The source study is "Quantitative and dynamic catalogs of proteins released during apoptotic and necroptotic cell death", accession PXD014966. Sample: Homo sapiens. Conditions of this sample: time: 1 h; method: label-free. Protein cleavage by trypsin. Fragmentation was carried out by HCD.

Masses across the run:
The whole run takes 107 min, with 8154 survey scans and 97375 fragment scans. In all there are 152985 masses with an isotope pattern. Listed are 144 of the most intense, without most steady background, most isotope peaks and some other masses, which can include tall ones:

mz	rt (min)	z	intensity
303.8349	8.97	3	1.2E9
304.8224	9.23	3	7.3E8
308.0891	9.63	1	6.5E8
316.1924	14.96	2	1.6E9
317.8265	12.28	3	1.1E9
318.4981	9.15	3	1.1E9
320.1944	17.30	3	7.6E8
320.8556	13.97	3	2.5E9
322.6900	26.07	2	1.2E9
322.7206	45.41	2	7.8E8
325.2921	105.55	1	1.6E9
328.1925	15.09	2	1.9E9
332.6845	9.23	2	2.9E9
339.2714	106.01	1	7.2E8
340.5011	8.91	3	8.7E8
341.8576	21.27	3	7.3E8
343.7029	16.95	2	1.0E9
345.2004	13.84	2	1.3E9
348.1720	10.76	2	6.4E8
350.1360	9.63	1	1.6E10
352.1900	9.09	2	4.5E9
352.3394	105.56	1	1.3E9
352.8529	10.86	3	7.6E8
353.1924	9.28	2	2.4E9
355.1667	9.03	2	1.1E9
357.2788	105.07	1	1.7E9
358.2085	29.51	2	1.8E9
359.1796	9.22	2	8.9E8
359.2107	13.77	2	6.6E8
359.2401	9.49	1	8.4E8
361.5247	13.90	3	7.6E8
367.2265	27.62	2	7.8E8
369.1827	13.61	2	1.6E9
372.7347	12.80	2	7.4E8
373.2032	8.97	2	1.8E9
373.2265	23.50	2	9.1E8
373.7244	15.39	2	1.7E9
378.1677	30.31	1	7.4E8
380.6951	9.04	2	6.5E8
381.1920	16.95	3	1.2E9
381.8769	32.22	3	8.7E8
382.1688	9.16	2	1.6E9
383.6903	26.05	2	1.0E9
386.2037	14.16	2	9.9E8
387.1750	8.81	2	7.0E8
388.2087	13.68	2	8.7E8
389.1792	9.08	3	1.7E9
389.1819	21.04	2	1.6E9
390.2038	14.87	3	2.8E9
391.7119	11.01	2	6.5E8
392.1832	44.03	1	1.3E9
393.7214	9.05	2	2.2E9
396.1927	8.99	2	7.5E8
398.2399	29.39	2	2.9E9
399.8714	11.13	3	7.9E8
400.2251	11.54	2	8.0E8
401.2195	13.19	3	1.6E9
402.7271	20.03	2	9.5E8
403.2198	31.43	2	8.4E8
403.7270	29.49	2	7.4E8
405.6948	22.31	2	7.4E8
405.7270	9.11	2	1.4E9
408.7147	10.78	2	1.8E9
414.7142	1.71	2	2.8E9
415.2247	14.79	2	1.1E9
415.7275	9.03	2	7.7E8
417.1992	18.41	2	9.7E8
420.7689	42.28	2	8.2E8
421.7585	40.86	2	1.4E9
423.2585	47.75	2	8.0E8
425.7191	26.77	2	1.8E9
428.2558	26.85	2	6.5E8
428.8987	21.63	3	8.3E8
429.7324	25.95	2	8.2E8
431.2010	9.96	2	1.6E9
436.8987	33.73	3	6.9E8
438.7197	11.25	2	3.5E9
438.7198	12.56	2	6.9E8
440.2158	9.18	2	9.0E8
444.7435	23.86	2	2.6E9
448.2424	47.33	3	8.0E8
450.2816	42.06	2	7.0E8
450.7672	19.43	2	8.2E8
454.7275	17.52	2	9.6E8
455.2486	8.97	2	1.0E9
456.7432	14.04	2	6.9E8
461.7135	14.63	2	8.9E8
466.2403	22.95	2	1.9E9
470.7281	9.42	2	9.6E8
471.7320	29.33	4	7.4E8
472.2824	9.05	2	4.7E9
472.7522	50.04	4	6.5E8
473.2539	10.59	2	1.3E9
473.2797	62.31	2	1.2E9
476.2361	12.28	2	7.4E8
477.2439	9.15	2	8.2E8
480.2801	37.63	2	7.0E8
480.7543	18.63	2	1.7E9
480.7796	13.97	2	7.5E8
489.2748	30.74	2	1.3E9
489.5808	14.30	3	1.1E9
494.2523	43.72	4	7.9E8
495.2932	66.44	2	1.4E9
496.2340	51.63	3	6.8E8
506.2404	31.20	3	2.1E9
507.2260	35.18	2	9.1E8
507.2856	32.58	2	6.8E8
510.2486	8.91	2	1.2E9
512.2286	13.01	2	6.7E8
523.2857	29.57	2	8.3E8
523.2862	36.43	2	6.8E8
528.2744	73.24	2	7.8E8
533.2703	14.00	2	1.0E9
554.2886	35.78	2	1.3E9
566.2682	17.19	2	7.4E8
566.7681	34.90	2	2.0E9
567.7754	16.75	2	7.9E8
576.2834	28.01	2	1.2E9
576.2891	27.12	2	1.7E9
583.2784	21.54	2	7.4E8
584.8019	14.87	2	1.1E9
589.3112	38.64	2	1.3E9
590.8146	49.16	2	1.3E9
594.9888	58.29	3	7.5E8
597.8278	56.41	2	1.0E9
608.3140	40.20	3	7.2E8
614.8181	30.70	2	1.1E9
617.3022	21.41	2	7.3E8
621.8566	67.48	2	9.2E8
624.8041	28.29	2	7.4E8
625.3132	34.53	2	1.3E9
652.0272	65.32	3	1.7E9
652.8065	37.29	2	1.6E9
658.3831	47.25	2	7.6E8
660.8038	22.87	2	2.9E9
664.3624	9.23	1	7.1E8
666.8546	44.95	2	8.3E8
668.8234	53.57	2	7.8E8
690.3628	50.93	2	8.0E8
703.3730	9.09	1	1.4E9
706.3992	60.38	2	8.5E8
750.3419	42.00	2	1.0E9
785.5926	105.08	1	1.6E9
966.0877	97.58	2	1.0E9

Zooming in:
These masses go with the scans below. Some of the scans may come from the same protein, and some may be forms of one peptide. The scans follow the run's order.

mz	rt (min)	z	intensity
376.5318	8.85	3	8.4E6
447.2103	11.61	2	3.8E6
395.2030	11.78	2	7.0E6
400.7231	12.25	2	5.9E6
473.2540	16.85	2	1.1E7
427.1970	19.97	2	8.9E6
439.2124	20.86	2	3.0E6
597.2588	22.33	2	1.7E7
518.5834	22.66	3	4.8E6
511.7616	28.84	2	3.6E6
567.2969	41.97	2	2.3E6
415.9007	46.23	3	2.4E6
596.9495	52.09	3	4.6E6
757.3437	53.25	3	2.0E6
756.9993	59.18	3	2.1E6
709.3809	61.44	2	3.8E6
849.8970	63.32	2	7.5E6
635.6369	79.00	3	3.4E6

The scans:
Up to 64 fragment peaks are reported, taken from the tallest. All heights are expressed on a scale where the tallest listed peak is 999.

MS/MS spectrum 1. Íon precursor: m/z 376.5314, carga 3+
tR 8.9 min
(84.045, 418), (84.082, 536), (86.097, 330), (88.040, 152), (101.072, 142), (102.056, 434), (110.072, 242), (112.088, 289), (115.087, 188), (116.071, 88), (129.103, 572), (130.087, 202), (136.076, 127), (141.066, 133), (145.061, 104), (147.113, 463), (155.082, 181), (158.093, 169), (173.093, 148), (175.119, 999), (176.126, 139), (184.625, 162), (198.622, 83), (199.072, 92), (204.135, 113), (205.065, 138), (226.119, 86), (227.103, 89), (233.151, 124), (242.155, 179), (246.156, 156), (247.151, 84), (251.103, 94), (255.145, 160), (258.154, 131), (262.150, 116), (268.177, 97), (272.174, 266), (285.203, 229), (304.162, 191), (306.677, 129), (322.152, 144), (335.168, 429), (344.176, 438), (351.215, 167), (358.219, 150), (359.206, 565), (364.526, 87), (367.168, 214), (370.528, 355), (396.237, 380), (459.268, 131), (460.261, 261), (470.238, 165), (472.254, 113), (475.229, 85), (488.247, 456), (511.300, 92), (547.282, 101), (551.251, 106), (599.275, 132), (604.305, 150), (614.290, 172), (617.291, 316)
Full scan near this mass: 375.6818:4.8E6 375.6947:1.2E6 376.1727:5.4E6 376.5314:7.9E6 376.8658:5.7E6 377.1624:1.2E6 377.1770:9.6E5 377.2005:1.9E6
Labelled peaks:
ion	m/z
y1+	175.12
y2+	272.17
y3+	359.21
y4+	488.25
y5+	617.29
b2+	285.20
b4+	511.30
y1-NH3+	158.09
y2-NH3+	255.15
y4-H2O+	470.24
y5-H2O+	599.28
b2-NH3+	268.18
b4-H2O++	247.15
p-H2O+++	370.53
Imm-E-H2O	84.05
Imm-K-NH3	84.08
Imm-E	102.06
Imm-R-NH3	112.09
Candidate sequences:
- RKPEEESPR | 0.99
Protein: Nuclear autoantigenic sperm protein (NASP, P49321)

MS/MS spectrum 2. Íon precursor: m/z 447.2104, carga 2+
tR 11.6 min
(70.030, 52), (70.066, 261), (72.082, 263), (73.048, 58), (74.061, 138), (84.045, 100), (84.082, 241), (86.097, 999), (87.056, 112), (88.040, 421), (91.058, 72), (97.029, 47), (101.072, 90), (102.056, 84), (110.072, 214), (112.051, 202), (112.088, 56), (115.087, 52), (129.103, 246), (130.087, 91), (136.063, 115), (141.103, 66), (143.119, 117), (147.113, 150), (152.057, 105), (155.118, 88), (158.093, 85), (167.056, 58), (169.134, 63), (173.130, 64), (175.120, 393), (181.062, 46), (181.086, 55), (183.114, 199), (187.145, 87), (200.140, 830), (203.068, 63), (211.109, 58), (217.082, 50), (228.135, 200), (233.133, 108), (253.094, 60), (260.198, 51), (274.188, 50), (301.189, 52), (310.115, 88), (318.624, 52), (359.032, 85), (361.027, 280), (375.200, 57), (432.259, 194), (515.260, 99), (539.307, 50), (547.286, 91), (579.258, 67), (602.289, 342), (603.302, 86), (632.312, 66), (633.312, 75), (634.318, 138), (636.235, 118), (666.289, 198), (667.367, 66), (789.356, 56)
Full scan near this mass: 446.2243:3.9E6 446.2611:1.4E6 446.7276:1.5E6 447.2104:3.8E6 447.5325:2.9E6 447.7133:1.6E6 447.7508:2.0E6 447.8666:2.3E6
Labelled peaks:
ion	m/z
y1+	175.12
y3+	375.20
y5+	579.26
y6+	666.29
b2+	228.14
y1-NH3+	158.09
y5-CH4SO+	515.26
y6-CH4SO+	602.29
b2-NH3+	211.11
a1+	87.06
a2+	200.14
Imm-E-H2O	84.05
Imm-L/I	86.10
Imm-E	102.06
Imm-R-NH3	112.09
Candidate sequences:
- NLSGM[Oxidation]AER | 0.98
Protein: E3 ubiquitin-protein ligase makorin-2 (MKRN2, Q9H000)

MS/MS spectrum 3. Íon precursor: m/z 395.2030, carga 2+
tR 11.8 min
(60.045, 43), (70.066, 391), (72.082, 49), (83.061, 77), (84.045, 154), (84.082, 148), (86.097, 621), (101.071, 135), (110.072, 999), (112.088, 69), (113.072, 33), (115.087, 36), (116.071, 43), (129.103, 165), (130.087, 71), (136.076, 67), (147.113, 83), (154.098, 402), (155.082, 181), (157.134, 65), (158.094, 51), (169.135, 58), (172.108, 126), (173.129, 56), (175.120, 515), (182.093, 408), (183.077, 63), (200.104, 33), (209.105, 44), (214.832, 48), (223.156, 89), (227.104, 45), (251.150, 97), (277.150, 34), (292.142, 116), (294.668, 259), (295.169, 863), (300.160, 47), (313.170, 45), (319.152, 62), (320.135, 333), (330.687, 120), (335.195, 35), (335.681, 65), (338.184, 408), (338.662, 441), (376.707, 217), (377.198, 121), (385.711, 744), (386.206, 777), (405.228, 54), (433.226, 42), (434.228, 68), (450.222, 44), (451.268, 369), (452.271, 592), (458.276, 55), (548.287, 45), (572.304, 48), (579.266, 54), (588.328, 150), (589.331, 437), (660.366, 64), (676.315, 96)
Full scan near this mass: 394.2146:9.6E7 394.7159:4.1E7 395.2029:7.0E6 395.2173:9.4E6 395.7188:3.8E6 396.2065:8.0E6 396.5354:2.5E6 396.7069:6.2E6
Labelled peaks:
ion	m/z
y1+	147.11
y3+	335.20
y4+	450.22
y5+	579.27
y6+	676.32
y6++	338.66
y1-H2O+	129.10
y1-NH3+	130.09
Imm-S	60.05
Imm-P	70.07
Imm-E-H2O	84.05
Imm-K-NH3	84.08
Imm-L/I	86.10
Candidate sequences:
- LPEDSTK | 0.85
- something else | 0.15
Protein: NudC domain-containing protein 1 (NUDCD1, Q96RS6)

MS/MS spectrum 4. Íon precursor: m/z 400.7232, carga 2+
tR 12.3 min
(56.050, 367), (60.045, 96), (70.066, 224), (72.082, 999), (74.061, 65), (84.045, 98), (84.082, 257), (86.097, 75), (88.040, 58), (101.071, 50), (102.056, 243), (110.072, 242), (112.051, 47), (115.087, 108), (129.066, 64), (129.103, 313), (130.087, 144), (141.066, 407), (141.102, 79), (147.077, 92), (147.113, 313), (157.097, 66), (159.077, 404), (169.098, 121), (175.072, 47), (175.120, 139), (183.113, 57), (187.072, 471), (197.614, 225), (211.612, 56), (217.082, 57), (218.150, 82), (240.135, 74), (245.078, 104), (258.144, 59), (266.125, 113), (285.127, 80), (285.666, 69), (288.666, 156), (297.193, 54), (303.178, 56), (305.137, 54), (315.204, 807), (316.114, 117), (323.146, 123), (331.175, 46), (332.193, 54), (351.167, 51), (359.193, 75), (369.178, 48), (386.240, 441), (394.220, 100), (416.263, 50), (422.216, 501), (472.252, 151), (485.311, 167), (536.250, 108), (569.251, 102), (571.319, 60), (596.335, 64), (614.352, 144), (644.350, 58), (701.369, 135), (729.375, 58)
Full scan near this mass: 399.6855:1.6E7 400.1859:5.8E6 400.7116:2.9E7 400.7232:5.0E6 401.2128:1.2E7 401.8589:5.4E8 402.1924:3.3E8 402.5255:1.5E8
Labelled peaks:
ion	m/z
y1+	175.12
y2+	303.18
y3+	416.26
y5+	644.35
y6+	701.37
b2+	157.10
a2+	129.10
Imm-V	72.08
Imm-Q-NH3	84.05
Imm-L/I	86.10
Imm-Q	101.07
Candidate sequences:
- VGNNLQR | 0.98
Protein: Kinetochore protein NDC80 homolog (NDC80, O14777)
Another precursor seems to contribute: ADEVAPAK [z=2] - y1+ 147.11, b2+ 187.07, y2+ 218.15, y3+ 315.20, b3+ 316.11, y4+ 386.24, y5+ 485.31, y6+ 614.35, y7+ 729.38

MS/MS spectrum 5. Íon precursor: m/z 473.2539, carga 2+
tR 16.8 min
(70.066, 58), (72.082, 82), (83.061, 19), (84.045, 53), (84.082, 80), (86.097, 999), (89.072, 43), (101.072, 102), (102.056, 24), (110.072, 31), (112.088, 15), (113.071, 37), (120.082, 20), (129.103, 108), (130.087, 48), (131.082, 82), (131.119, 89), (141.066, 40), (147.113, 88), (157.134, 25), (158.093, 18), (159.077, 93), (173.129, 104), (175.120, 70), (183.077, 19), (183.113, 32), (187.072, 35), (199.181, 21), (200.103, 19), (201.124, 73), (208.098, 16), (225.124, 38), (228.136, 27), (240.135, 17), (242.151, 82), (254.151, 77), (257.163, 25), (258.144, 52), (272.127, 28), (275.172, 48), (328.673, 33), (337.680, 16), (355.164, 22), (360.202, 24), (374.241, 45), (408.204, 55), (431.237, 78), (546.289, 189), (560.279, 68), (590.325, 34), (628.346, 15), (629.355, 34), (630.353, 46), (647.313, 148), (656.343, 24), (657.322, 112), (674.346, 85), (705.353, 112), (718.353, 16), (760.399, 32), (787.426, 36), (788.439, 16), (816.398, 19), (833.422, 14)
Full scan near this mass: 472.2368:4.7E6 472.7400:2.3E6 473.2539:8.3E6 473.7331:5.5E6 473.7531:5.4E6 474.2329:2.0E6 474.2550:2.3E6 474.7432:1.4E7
Labelled peaks:
ion	m/z
y1+	147.11
y2+	275.17
y3+	374.24
y5+	546.29
y6+	674.35
y6++	337.68
y7+	787.43
b2+	159.08
y1-H2O+	129.10
y1-NH3+	130.09
y2-H2O+	257.16
y2-NH3+	258.14
y6-H2O+	656.34
y6-NH3+	657.32
y6-H2O++	328.67
b2-H2O+	141.07
b3-H2O+	254.15
a2+	131.08
int. SL-CO	173.13
int. SL-H2O	183.11
int. SL	201.12
int. VQ	228.14
int. LQ	242.15
int. GDV	272.13
Imm-V	72.08
Imm-Q-NH3	84.05
Imm-K-NH3	84.08
Imm-L/I	86.10
Imm-Q	101.07
Candidate sequences:
- ASLQGDVQK | 0.99
Protein: Kinetochore protein NDC80 homolog (NDC80, O14777)

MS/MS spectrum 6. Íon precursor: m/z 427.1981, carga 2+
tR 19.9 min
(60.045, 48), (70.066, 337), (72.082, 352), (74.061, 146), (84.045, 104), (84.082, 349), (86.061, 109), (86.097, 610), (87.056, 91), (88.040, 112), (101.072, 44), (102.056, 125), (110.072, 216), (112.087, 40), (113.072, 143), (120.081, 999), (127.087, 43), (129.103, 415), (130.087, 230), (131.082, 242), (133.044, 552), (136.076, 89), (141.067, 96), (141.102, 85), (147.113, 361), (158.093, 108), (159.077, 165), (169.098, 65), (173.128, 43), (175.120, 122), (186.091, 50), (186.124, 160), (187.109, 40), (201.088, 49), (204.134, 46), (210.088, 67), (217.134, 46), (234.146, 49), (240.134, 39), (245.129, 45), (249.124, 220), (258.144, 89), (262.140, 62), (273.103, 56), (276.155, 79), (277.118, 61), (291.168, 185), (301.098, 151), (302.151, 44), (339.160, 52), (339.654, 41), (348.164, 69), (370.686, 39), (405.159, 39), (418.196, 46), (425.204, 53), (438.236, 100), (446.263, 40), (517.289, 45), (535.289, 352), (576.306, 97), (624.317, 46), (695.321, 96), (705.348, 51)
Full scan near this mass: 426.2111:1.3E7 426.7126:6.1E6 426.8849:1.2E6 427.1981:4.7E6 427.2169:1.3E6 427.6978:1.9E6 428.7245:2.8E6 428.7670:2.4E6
Labelled peaks:
ion	m/z
y1+	147.11
y2+	234.15
y3+	291.17
y4+	438.24
y5+	535.29
y6+	695.32
y6++	348.16
b2+	159.08
y1-H2O+	129.10
y1-NH3+	130.09
y6-H2O++	339.16
y6-NH3++	339.65
b2-H2O+	141.07
b3-H2O+	301.10
a2+	131.08
p-H2O++	418.20
int. PFG	302.15
int. C[Carbamidomethyl]PF	405.16
Imm-S	60.05
Imm-P	70.07
Imm-T	74.06
Imm-K-NH3	84.08
Imm-F	120.08
Imm-C(cam)	133.04
Candidate sequences:
- GTC[Carbamidomethyl]PFGSK | 0.99
Protein: E3 ubiquitin-protein ligase makorin-2 (MKRN2, Q9H000)

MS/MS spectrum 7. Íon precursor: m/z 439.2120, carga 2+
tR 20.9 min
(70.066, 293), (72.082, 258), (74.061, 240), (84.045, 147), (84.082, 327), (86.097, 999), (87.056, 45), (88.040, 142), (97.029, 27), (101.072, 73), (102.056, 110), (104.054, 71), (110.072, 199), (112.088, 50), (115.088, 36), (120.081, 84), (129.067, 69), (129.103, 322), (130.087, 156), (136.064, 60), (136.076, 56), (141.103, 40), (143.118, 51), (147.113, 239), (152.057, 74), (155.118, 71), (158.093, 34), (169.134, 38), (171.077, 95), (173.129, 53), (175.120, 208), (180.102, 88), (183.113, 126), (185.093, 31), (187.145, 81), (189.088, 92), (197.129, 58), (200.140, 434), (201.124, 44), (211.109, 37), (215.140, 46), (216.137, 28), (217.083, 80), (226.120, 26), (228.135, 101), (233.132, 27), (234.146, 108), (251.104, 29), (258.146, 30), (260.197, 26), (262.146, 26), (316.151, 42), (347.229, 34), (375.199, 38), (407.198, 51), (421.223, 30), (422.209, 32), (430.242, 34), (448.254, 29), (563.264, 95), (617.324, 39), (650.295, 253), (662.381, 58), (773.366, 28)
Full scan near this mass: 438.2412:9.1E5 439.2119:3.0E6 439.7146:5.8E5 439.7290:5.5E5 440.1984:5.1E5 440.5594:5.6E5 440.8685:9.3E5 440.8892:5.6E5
Against scan 2, this peptide measures about 16.00 Da lighter. The peaks in common include that scan's b2+, y1+ and y3+. Moved by the same mass: scan 2's y5+ to 563.26, y6+ to 650.30.
Labelled peaks:
ion	m/z
y1+	175.12
y3+	375.20
y5+	563.26
y6+	650.30
b2+	228.14
y1-NH3+	158.09
b2-NH3+	211.11
a1+	87.06
a2+	200.14
int. LSG	258.15
Imm-E-H2O	84.05
Imm-L/I	86.10
Imm-E	102.06
Imm-M	104.05
Imm-R-NH3	112.09
Candidate sequences:
- NLSGMAER | 0.90
Protein: E3 ubiquitin-protein ligase makorin-2 (MKRN2, Q9H000)

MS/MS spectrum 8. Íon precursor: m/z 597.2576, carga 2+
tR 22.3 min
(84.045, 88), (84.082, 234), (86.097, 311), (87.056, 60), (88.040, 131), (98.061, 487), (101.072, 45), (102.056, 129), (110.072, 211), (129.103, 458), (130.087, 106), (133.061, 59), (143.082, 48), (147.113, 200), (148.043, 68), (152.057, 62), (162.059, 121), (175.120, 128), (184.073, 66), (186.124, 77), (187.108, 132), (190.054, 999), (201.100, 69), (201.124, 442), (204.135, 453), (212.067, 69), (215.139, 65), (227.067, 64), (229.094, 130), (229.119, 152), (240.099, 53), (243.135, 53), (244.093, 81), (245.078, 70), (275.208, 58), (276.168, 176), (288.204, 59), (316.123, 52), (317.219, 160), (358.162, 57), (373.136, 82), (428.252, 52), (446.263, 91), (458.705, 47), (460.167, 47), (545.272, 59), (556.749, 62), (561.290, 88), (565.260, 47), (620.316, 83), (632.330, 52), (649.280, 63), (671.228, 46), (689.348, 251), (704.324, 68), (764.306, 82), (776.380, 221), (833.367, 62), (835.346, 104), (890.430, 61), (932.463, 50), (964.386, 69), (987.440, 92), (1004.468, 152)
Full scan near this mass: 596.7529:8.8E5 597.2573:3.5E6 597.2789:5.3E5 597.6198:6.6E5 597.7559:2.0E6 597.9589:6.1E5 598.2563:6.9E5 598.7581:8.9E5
Labelled peaks:
ion	m/z
y1+	147.11
y2+	204.14
y3+	317.22
y4+	446.26
y5+	561.29
y6+	632.33
y7+	689.35
y8+	776.38
y9+	890.43
y10+	1004.47
b1+	190.05
y1-H2O+	129.10
y1-NH3+	130.09
y2-H2O+	186.12
y2-NH3+	187.11
y4-H2O+	428.25
y10-NH3+	987.44
b2-CH4SO+	240.10
a1+	162.06
p-CH4SO++	565.26
int. NN-CO	201.10
int. EI-CO	215.14
int. DE-H2O	227.07
int. NN	229.09
int. EI	243.14
int. GAD	244.09
int. DE	245.08
int. GADE	373.14
Imm-E-H2O	84.05
Imm-K-NH3	84.08
Imm-L/I	86.10
Imm-N	87.06
Imm-D	88.04
Imm-E	102.06
Candidate sequences:
- [Acetyl]-M[Oxidation]NNSGADEIGK | 0.99
Protein: DAZ-associated protein 1 (DAZAP1, Q96EP5)
Another precursor seems to contribute: DLEADEEDTR [z=2] - y1+ 175.12, b2+ 229.12, y2+ 276.17, b3+ 358.16, y5+ 649.28, y6+ 764.31, y7+ 835.35, y8+ 964.39

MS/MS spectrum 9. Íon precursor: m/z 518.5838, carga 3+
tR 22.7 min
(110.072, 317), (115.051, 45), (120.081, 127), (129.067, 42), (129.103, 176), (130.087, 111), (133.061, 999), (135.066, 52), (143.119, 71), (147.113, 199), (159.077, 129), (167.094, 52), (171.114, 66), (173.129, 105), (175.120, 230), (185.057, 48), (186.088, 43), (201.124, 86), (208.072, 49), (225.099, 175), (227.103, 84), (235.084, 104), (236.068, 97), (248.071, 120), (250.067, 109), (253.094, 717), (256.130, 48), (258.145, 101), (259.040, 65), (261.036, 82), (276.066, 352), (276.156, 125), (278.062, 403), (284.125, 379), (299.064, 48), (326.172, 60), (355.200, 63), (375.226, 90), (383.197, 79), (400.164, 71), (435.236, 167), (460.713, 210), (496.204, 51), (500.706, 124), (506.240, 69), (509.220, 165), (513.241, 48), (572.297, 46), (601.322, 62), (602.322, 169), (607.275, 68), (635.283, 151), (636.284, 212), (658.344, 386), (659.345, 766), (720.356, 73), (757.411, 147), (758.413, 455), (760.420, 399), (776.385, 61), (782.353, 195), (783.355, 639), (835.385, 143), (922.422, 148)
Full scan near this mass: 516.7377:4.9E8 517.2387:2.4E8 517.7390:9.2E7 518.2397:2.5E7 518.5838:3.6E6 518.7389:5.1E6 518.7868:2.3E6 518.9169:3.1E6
Labelled peaks:
ion	m/z
y1+	175.12
y3+	435.24
y4+	572.30
y6+	776.39
b2+	186.09
b8+	835.39
Imm-H	110.07
Imm-F	120.08
Candidate sequences:
- GQNHNVQGFHPYR | 0.90
Protein: DAZ-associated protein 1 (DAZAP1, Q96EP5)

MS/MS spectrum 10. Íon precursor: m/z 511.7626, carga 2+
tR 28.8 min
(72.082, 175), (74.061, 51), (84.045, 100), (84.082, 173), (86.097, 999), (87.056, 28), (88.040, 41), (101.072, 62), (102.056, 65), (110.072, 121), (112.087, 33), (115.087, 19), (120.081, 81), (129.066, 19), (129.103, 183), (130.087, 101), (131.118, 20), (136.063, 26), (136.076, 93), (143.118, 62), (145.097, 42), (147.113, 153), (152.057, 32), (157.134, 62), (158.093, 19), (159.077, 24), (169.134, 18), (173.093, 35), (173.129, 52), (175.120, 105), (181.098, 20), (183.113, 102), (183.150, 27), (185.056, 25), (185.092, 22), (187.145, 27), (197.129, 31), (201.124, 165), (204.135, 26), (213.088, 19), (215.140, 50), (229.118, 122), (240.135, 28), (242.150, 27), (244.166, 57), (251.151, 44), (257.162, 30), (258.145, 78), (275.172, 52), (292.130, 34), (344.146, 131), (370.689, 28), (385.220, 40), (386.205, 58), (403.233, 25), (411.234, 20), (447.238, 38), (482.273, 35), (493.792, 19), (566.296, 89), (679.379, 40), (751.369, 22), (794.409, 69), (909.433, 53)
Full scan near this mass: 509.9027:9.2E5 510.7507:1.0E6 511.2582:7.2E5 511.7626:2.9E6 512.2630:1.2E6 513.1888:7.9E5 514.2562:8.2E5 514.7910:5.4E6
Labelled peaks:
ion	m/z
y1+	147.11
y2+	275.17
y3+	403.23
y4+	566.30
y5+	679.38
y6+	794.41
y7+	909.43
b2+	229.12
b3+	344.15
y1-H2O+	129.10
y1-NH3+	130.09
y2-H2O+	257.16
y2-NH3+	258.15
y3-H2O+	385.22
y3-NH3+	386.21
a2+	201.12
int. YQ	292.13
Imm-Q-NH3	84.05
Imm-K-NH3	84.08
Imm-L/I	86.10
Imm-D	88.04
Imm-Q	101.07
Imm-Y	136.08
Candidate sequences:
- LDDLYQQK | 0.99
Protein: Kinetochore protein NDC80 homolog (NDC80, O14777)

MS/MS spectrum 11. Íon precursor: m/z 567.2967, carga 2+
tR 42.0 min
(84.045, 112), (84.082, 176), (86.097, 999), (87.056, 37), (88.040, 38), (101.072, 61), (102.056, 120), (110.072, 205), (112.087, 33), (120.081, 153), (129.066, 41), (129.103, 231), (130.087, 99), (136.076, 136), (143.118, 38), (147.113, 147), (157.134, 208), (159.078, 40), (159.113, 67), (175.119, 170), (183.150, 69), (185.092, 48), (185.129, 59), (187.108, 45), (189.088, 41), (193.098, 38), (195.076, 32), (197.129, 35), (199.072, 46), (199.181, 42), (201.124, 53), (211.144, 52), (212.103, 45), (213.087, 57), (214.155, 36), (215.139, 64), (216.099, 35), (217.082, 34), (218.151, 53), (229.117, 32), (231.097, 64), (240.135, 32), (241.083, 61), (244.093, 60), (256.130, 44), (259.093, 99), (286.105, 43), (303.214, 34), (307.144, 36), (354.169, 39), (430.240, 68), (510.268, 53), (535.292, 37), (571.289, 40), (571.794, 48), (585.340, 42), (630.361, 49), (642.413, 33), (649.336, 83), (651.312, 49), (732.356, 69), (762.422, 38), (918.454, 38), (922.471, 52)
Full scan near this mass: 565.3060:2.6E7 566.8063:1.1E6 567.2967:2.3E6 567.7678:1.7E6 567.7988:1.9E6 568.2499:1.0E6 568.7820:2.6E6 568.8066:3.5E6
Labelled peaks:
ion	m/z
y1+	147.11
y2+	218.15
y5+	535.29
y6+	649.34
y7+	762.42
b2+	259.09
y1-H2O+	129.10
y1-NH3+	130.09
y2-NH3+	201.12
y6-CH4SO+	585.34
b2-H2O+	241.08
b3-H2O+	354.17
a1+	102.06
a2+	231.10
Imm-E-H2O	84.05
Imm-K-NH3	84.08
Imm-L/I	86.10
Imm-N	87.06
Candidate sequences:
- EELLNAM[Oxidation]VAK | 0.99
Protein: Coronin-7 (CORO7, P57737)

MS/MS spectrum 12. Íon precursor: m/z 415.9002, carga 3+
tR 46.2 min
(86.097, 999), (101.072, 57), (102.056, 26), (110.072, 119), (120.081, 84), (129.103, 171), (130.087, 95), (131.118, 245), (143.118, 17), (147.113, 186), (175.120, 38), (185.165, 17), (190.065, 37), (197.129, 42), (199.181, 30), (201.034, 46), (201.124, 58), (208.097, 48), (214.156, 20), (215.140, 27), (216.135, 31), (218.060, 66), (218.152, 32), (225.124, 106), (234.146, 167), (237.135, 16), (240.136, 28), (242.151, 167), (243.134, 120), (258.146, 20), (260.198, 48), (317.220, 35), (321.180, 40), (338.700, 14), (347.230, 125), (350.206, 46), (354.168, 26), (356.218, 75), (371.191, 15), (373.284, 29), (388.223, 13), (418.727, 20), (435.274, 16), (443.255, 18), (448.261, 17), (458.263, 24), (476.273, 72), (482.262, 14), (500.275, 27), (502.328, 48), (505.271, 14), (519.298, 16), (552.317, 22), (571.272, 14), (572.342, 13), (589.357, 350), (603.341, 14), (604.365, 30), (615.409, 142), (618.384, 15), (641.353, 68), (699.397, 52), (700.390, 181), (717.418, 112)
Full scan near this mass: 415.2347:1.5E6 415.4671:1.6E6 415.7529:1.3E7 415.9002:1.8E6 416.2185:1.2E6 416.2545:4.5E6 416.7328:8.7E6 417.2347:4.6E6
Labelled peaks:
ion	m/z
y1+	147.11
y2+	218.15
y3+	317.22
y4+	448.26
y5+	519.30
b2+	258.15
b4+	500.28
y1-H2O+	129.10
y1-NH3+	130.09
y2-NH3+	201.12
b2-H2O+	240.14
b4-H2O+	482.26
int. ELL	356.22
Imm-L/I	86.10
Imm-E	102.06
Candidate sequences:
- KEELLNAMVAK | 0.99
Protein: Coronin-7 (CORO7, P57737)

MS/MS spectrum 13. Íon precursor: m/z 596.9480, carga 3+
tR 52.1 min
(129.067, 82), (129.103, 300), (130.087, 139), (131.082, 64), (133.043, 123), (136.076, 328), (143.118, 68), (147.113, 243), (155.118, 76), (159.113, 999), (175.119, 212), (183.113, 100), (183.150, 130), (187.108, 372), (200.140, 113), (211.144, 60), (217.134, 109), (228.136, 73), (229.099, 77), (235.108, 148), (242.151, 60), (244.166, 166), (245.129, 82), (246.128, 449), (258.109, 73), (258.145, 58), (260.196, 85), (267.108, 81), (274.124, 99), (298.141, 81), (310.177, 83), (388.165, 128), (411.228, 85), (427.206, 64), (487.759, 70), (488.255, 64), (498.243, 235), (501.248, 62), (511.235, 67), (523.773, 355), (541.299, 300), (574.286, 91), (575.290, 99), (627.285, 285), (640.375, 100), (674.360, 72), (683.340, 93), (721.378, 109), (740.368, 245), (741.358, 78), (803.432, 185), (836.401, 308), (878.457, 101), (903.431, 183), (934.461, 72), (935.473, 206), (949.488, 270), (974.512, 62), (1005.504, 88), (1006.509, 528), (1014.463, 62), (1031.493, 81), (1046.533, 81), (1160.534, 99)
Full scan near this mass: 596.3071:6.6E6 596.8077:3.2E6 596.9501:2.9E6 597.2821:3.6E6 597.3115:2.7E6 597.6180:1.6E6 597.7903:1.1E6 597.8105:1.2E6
Labelled peaks:
ion	m/z
y1+	175.12
y3+	427.21
y4+	498.24
y5+	627.29
y6+	740.37
y7+	903.43
y8+	1031.49
y9+	1160.53
b2+	274.12
b3+	388.17
b4+	501.25
y8-NH3+	1014.46
a1+	133.04
a2+	246.13
Imm-Y	136.08
Candidate sequences:
- C[Carbamidomethyl]LNLQEQYLEAHDR | 0.99
Protein: Nuclear autoantigenic sperm protein (NASP, P49321)

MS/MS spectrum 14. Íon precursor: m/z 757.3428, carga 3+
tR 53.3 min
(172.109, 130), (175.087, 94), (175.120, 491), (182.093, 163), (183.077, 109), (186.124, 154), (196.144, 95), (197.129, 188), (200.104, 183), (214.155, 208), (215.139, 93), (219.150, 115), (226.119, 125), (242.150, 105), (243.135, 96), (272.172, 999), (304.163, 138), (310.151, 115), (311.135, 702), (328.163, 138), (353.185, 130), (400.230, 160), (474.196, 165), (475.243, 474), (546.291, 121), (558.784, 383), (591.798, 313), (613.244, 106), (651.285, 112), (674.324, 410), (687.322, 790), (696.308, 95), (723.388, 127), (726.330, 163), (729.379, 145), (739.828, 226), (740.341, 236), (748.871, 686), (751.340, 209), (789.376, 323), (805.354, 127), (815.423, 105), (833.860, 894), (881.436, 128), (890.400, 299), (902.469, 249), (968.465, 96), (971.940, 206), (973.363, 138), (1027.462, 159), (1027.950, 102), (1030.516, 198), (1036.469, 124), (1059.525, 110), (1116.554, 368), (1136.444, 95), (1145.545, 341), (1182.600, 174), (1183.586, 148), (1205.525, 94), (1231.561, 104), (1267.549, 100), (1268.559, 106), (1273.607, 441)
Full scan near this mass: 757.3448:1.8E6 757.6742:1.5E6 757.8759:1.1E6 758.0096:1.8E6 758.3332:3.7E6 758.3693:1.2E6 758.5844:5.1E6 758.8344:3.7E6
Labelled peaks:
ion	m/z
y1+	175.12
y3+	475.24
y5+	687.32
y6+	815.42
y8+	1059.53
y9+	1116.55
y9++	558.78
y11++	696.31
y12++	739.83
y13++	805.35
y14++	833.86
y15++	890.40
y16++	971.94
b2+	200.10
b3+	328.16
y17-NH3++	1027.46
b2-H2O+	182.09
b2-NH3+	183.08
b3-H2O+	310.15
b3-NH3+	311.14
b4-NH3+	474.20
b10-H2O+	1136.44
a2+	172.11
p-H2O+++	751.34
Candidate sequences:
- QAQYLGMSC[Carbamidomethyl]DGPFKPDHYR | 0.99
Protein: Adenosylhomocysteinase (AHCY, P23526)
Another precursor seems to contribute: QIQDQLNELEER [z=2] - b2+ 242.15, y2+ 304.16, y4+ 546.29, y6+ 789.38, y8+ 1030.52, y9+ 1145.55, y10+ 1273.61

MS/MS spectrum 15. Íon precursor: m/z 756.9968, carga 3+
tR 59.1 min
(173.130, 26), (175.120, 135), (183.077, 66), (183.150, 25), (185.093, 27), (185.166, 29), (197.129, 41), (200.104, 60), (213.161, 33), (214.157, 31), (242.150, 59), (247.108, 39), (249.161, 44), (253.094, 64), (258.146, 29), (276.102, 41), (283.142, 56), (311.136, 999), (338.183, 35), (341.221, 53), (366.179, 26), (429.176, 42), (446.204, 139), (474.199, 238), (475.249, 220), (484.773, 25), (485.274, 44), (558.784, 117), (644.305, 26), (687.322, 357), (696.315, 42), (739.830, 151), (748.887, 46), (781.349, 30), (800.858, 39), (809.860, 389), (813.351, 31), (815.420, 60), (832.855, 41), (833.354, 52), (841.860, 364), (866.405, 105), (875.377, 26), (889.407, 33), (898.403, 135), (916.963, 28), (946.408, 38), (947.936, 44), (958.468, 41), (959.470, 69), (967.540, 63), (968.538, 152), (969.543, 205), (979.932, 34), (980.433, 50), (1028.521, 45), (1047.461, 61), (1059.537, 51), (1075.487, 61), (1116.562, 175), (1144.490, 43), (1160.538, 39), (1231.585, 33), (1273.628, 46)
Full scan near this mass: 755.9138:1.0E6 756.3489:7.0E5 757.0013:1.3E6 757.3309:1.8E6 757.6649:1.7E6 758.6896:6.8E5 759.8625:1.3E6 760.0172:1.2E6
Relative to scan 14, this peptide measures about 1.04 Da lighter. Shared peaks include scan 14's y1+, y5+, y6+, y8+, y9+, y9++, y11++ and y12++.
Labelled peaks:
ion	m/z
y1+	175.12
y2+	338.18
y5+	687.32
y6+	815.42
y8+	1059.54
y9+	1116.56
y9++	558.78
y10+	1231.59
y11++	696.32
y12++	739.83
y13++	813.35
y14++	841.86
y15++	898.40
y16++	979.93
b2+	183.08
b3+	311.14
b4+	474.20
b6+	644.31
y13-CH4SO++	781.35
y14-CH4SO++	809.86
y14-H2O++	832.86
y15-CH4SO++	866.41
y16-CH4SO++	947.94
a3+	283.14
a4+	446.20
int. AQ	200.10
int. DH	253.09
y14-H2O++ M+1	833.35
y16++ M+1	980.43
Candidate sequences:
- [Gln->pyro-Glu]-QAQYLGM[Oxidation]SC[Carbamidomethyl]DGPFKPDHYR | 0.99
Protein: Adenosylhomocysteinase (AHCY, P23526)

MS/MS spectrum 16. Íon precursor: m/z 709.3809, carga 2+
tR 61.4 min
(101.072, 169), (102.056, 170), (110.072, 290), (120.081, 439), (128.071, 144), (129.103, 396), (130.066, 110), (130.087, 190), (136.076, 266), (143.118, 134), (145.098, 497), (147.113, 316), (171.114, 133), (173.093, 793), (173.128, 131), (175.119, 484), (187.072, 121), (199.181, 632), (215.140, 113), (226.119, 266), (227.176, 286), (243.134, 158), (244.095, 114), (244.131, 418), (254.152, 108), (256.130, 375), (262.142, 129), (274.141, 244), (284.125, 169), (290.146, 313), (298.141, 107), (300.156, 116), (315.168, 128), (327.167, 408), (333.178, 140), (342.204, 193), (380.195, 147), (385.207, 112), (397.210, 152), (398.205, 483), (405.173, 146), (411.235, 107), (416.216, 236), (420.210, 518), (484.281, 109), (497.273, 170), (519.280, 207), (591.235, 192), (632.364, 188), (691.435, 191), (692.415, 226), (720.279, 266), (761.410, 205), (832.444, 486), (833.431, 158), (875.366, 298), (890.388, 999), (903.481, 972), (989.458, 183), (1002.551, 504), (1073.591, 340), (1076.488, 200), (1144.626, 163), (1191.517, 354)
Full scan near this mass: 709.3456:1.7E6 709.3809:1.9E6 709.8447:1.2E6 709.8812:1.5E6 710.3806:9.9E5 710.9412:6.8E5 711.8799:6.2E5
Labelled peaks:
ion	m/z
y1+	147.11
y2+	262.14
y3+	333.18
y4+	420.21
y5+	519.28
y6+	632.36
y7+	761.41
y8+	832.44
y9+	903.48
y10+	1002.55
y11+	1073.59
y12+	1144.63
b2+	173.09
b3+	274.14
b5+	416.22
y1-H2O+	129.10
y1-NH3+	130.09
y2-H2O+	244.13
y3-H2O+	315.17
b3-H2O+	256.13
b4-H2O+	327.17
b5-H2O+	398.21
b6-H2O+	497.27
a2+	145.10
int. AV-CO	143.12
int. AV	171.11
int. AD	187.07
int. EL-CO	215.14
int. EL	243.13
int. ELV	342.20
int. AAEL	385.21
Imm-E	102.06
Candidate sequences:
- TATAAVAAELVSADK | 0.99
Protein: Nuclear autoantigenic sperm protein (NASP, P49321)

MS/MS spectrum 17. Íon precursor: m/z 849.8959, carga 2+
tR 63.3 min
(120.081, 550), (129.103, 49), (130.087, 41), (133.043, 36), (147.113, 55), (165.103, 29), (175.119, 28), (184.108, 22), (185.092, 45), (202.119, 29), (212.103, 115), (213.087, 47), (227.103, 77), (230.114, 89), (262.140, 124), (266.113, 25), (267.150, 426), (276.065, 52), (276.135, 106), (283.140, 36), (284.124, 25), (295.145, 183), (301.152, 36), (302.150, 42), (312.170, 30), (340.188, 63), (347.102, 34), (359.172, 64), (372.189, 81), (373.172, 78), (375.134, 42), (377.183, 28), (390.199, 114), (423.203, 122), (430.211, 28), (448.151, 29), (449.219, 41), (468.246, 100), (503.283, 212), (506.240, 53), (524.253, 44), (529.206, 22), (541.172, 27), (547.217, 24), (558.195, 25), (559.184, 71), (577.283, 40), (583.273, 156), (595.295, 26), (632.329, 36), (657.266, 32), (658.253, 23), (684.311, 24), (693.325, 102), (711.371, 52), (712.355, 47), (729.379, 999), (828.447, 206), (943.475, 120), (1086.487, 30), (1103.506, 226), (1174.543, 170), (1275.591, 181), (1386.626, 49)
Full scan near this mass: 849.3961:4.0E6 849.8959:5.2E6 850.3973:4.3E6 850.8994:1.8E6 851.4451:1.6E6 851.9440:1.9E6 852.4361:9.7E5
Labelled peaks: no ion series assigned
Candidate sequences: none found

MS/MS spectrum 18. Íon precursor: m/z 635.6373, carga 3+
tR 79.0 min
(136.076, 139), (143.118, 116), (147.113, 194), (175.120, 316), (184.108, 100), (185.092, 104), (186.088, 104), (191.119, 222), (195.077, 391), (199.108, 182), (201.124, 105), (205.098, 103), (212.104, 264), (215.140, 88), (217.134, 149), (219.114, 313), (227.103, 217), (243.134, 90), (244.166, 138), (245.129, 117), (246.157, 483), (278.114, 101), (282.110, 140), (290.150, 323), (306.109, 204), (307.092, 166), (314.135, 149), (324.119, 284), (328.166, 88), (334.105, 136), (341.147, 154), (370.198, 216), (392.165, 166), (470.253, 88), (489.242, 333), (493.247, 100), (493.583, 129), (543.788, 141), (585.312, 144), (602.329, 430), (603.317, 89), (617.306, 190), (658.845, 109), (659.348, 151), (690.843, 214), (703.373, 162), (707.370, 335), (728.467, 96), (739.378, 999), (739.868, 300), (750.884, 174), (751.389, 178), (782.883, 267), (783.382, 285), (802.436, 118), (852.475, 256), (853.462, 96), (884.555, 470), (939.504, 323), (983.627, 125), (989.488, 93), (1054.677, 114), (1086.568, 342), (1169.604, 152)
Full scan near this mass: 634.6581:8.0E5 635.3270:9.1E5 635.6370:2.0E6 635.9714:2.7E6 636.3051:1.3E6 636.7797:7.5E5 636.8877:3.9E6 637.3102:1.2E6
Labelled peaks:
ion	m/z
y1+	175.12
y2+	246.16
y4+	489.24
y4++	245.13
y5+	602.33
y6+	739.38
y6++	370.20
y7+	852.48
y8+	939.50
y8++	470.25
y9+	1086.57
y9++	543.79
y10++	617.31
y11++	690.84
y13++	782.88
b2+	212.10
b3+	341.15
y10-CH4SO+	1169.60
y10-CH4SO++	585.31
y11-CH4SO++	658.85
y13-CH4SO++	750.88
b2-NH3+	195.08
b3-NH3+	324.12
a2+	184.11
int. SP	185.09
int. PE-CO	199.11
int. SL	201.12
int. PE	227.10
int. PES	314.14
int. PFM[Oxidation]	392.17
y11-CH4SO++ M+1	659.35
y13-CH4SO++ M+1	751.39
y13++ M+1	783.38
Candidate sequences:
- NPESPFM[Oxidation]FSLHLNEAR | 0.99
Protein: Kinetochore protein Spc25 (SPC25, Q9HBM1)

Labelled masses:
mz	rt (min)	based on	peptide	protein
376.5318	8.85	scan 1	RKPEEESPR	NASP
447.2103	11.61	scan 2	NLSGM[Oxidation]AER	MKRN2
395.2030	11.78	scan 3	LPEDSTK	NUDCD1
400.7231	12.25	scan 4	VGNNLQR	NDC80
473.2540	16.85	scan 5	ASLQGDVQK	NDC80
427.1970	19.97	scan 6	GTC[Carbamidomethyl]PFGSK	MKRN2
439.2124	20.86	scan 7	NLSGMAER	MKRN2
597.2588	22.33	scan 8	[Acetyl]-M[Oxidation]NNSGADEIGK	DAZAP1
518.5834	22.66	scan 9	GQNHNVQGFHPYR	DAZAP1
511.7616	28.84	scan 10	LDDLYQQK	NDC80
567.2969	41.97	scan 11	EELLNAM[Oxidation]VAK	CORO7
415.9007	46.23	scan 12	KEELLNAMVAK	CORO7
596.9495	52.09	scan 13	C[Carbamidomethyl]LNLQEQYLEAHDR	NASP
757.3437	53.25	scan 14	QAQYLGMSC[Carbamidomethyl]DGPFKPDHYR	AHCY
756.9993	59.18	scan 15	[Gln->pyro-Glu]-QAQYLGM[Oxidation]SC[Carbamidomethyl]DGPFKPDHYR	AHCY
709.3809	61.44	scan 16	TATAAVAAELVSADK	NASP
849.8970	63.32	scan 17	no label	-
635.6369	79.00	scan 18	NPESPFM[Oxidation]FSLHLNEAR	SPC25

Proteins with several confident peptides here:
- Scans 1, 13 and 16: 3 peptides of Nuclear autoantigenic sperm protein (NASP, P49321). These scans cover residues 6-20, 568-581 and 720-728 of its 788 residues.
- Scans 2, 6 and 7: 2 peptides of E3 ubiquitin-protein ligase makorin-2 (MKRN2, Q9H000). These scans cover residues 113-120 and 335-342 of its 416 residues.
- Scans 4, 5 and 10: 3 peptides of Kinetochore protein NDC80 homolog (NDC80, O14777). These scans cover residues 301-309, 510-517 and 578-584 of its 642 residues.
- Scans 8 and 9: 2 peptides of DAZ-associated protein 1 (DAZAP1, Q96EP5). These scans cover residues 1-11 and 394-406 of its 407 residues.
- Scans 11 and 12: 2 peptides of Coronin-7 (CORO7, P57737). These scans cover residues 893-903 of its 925 residues.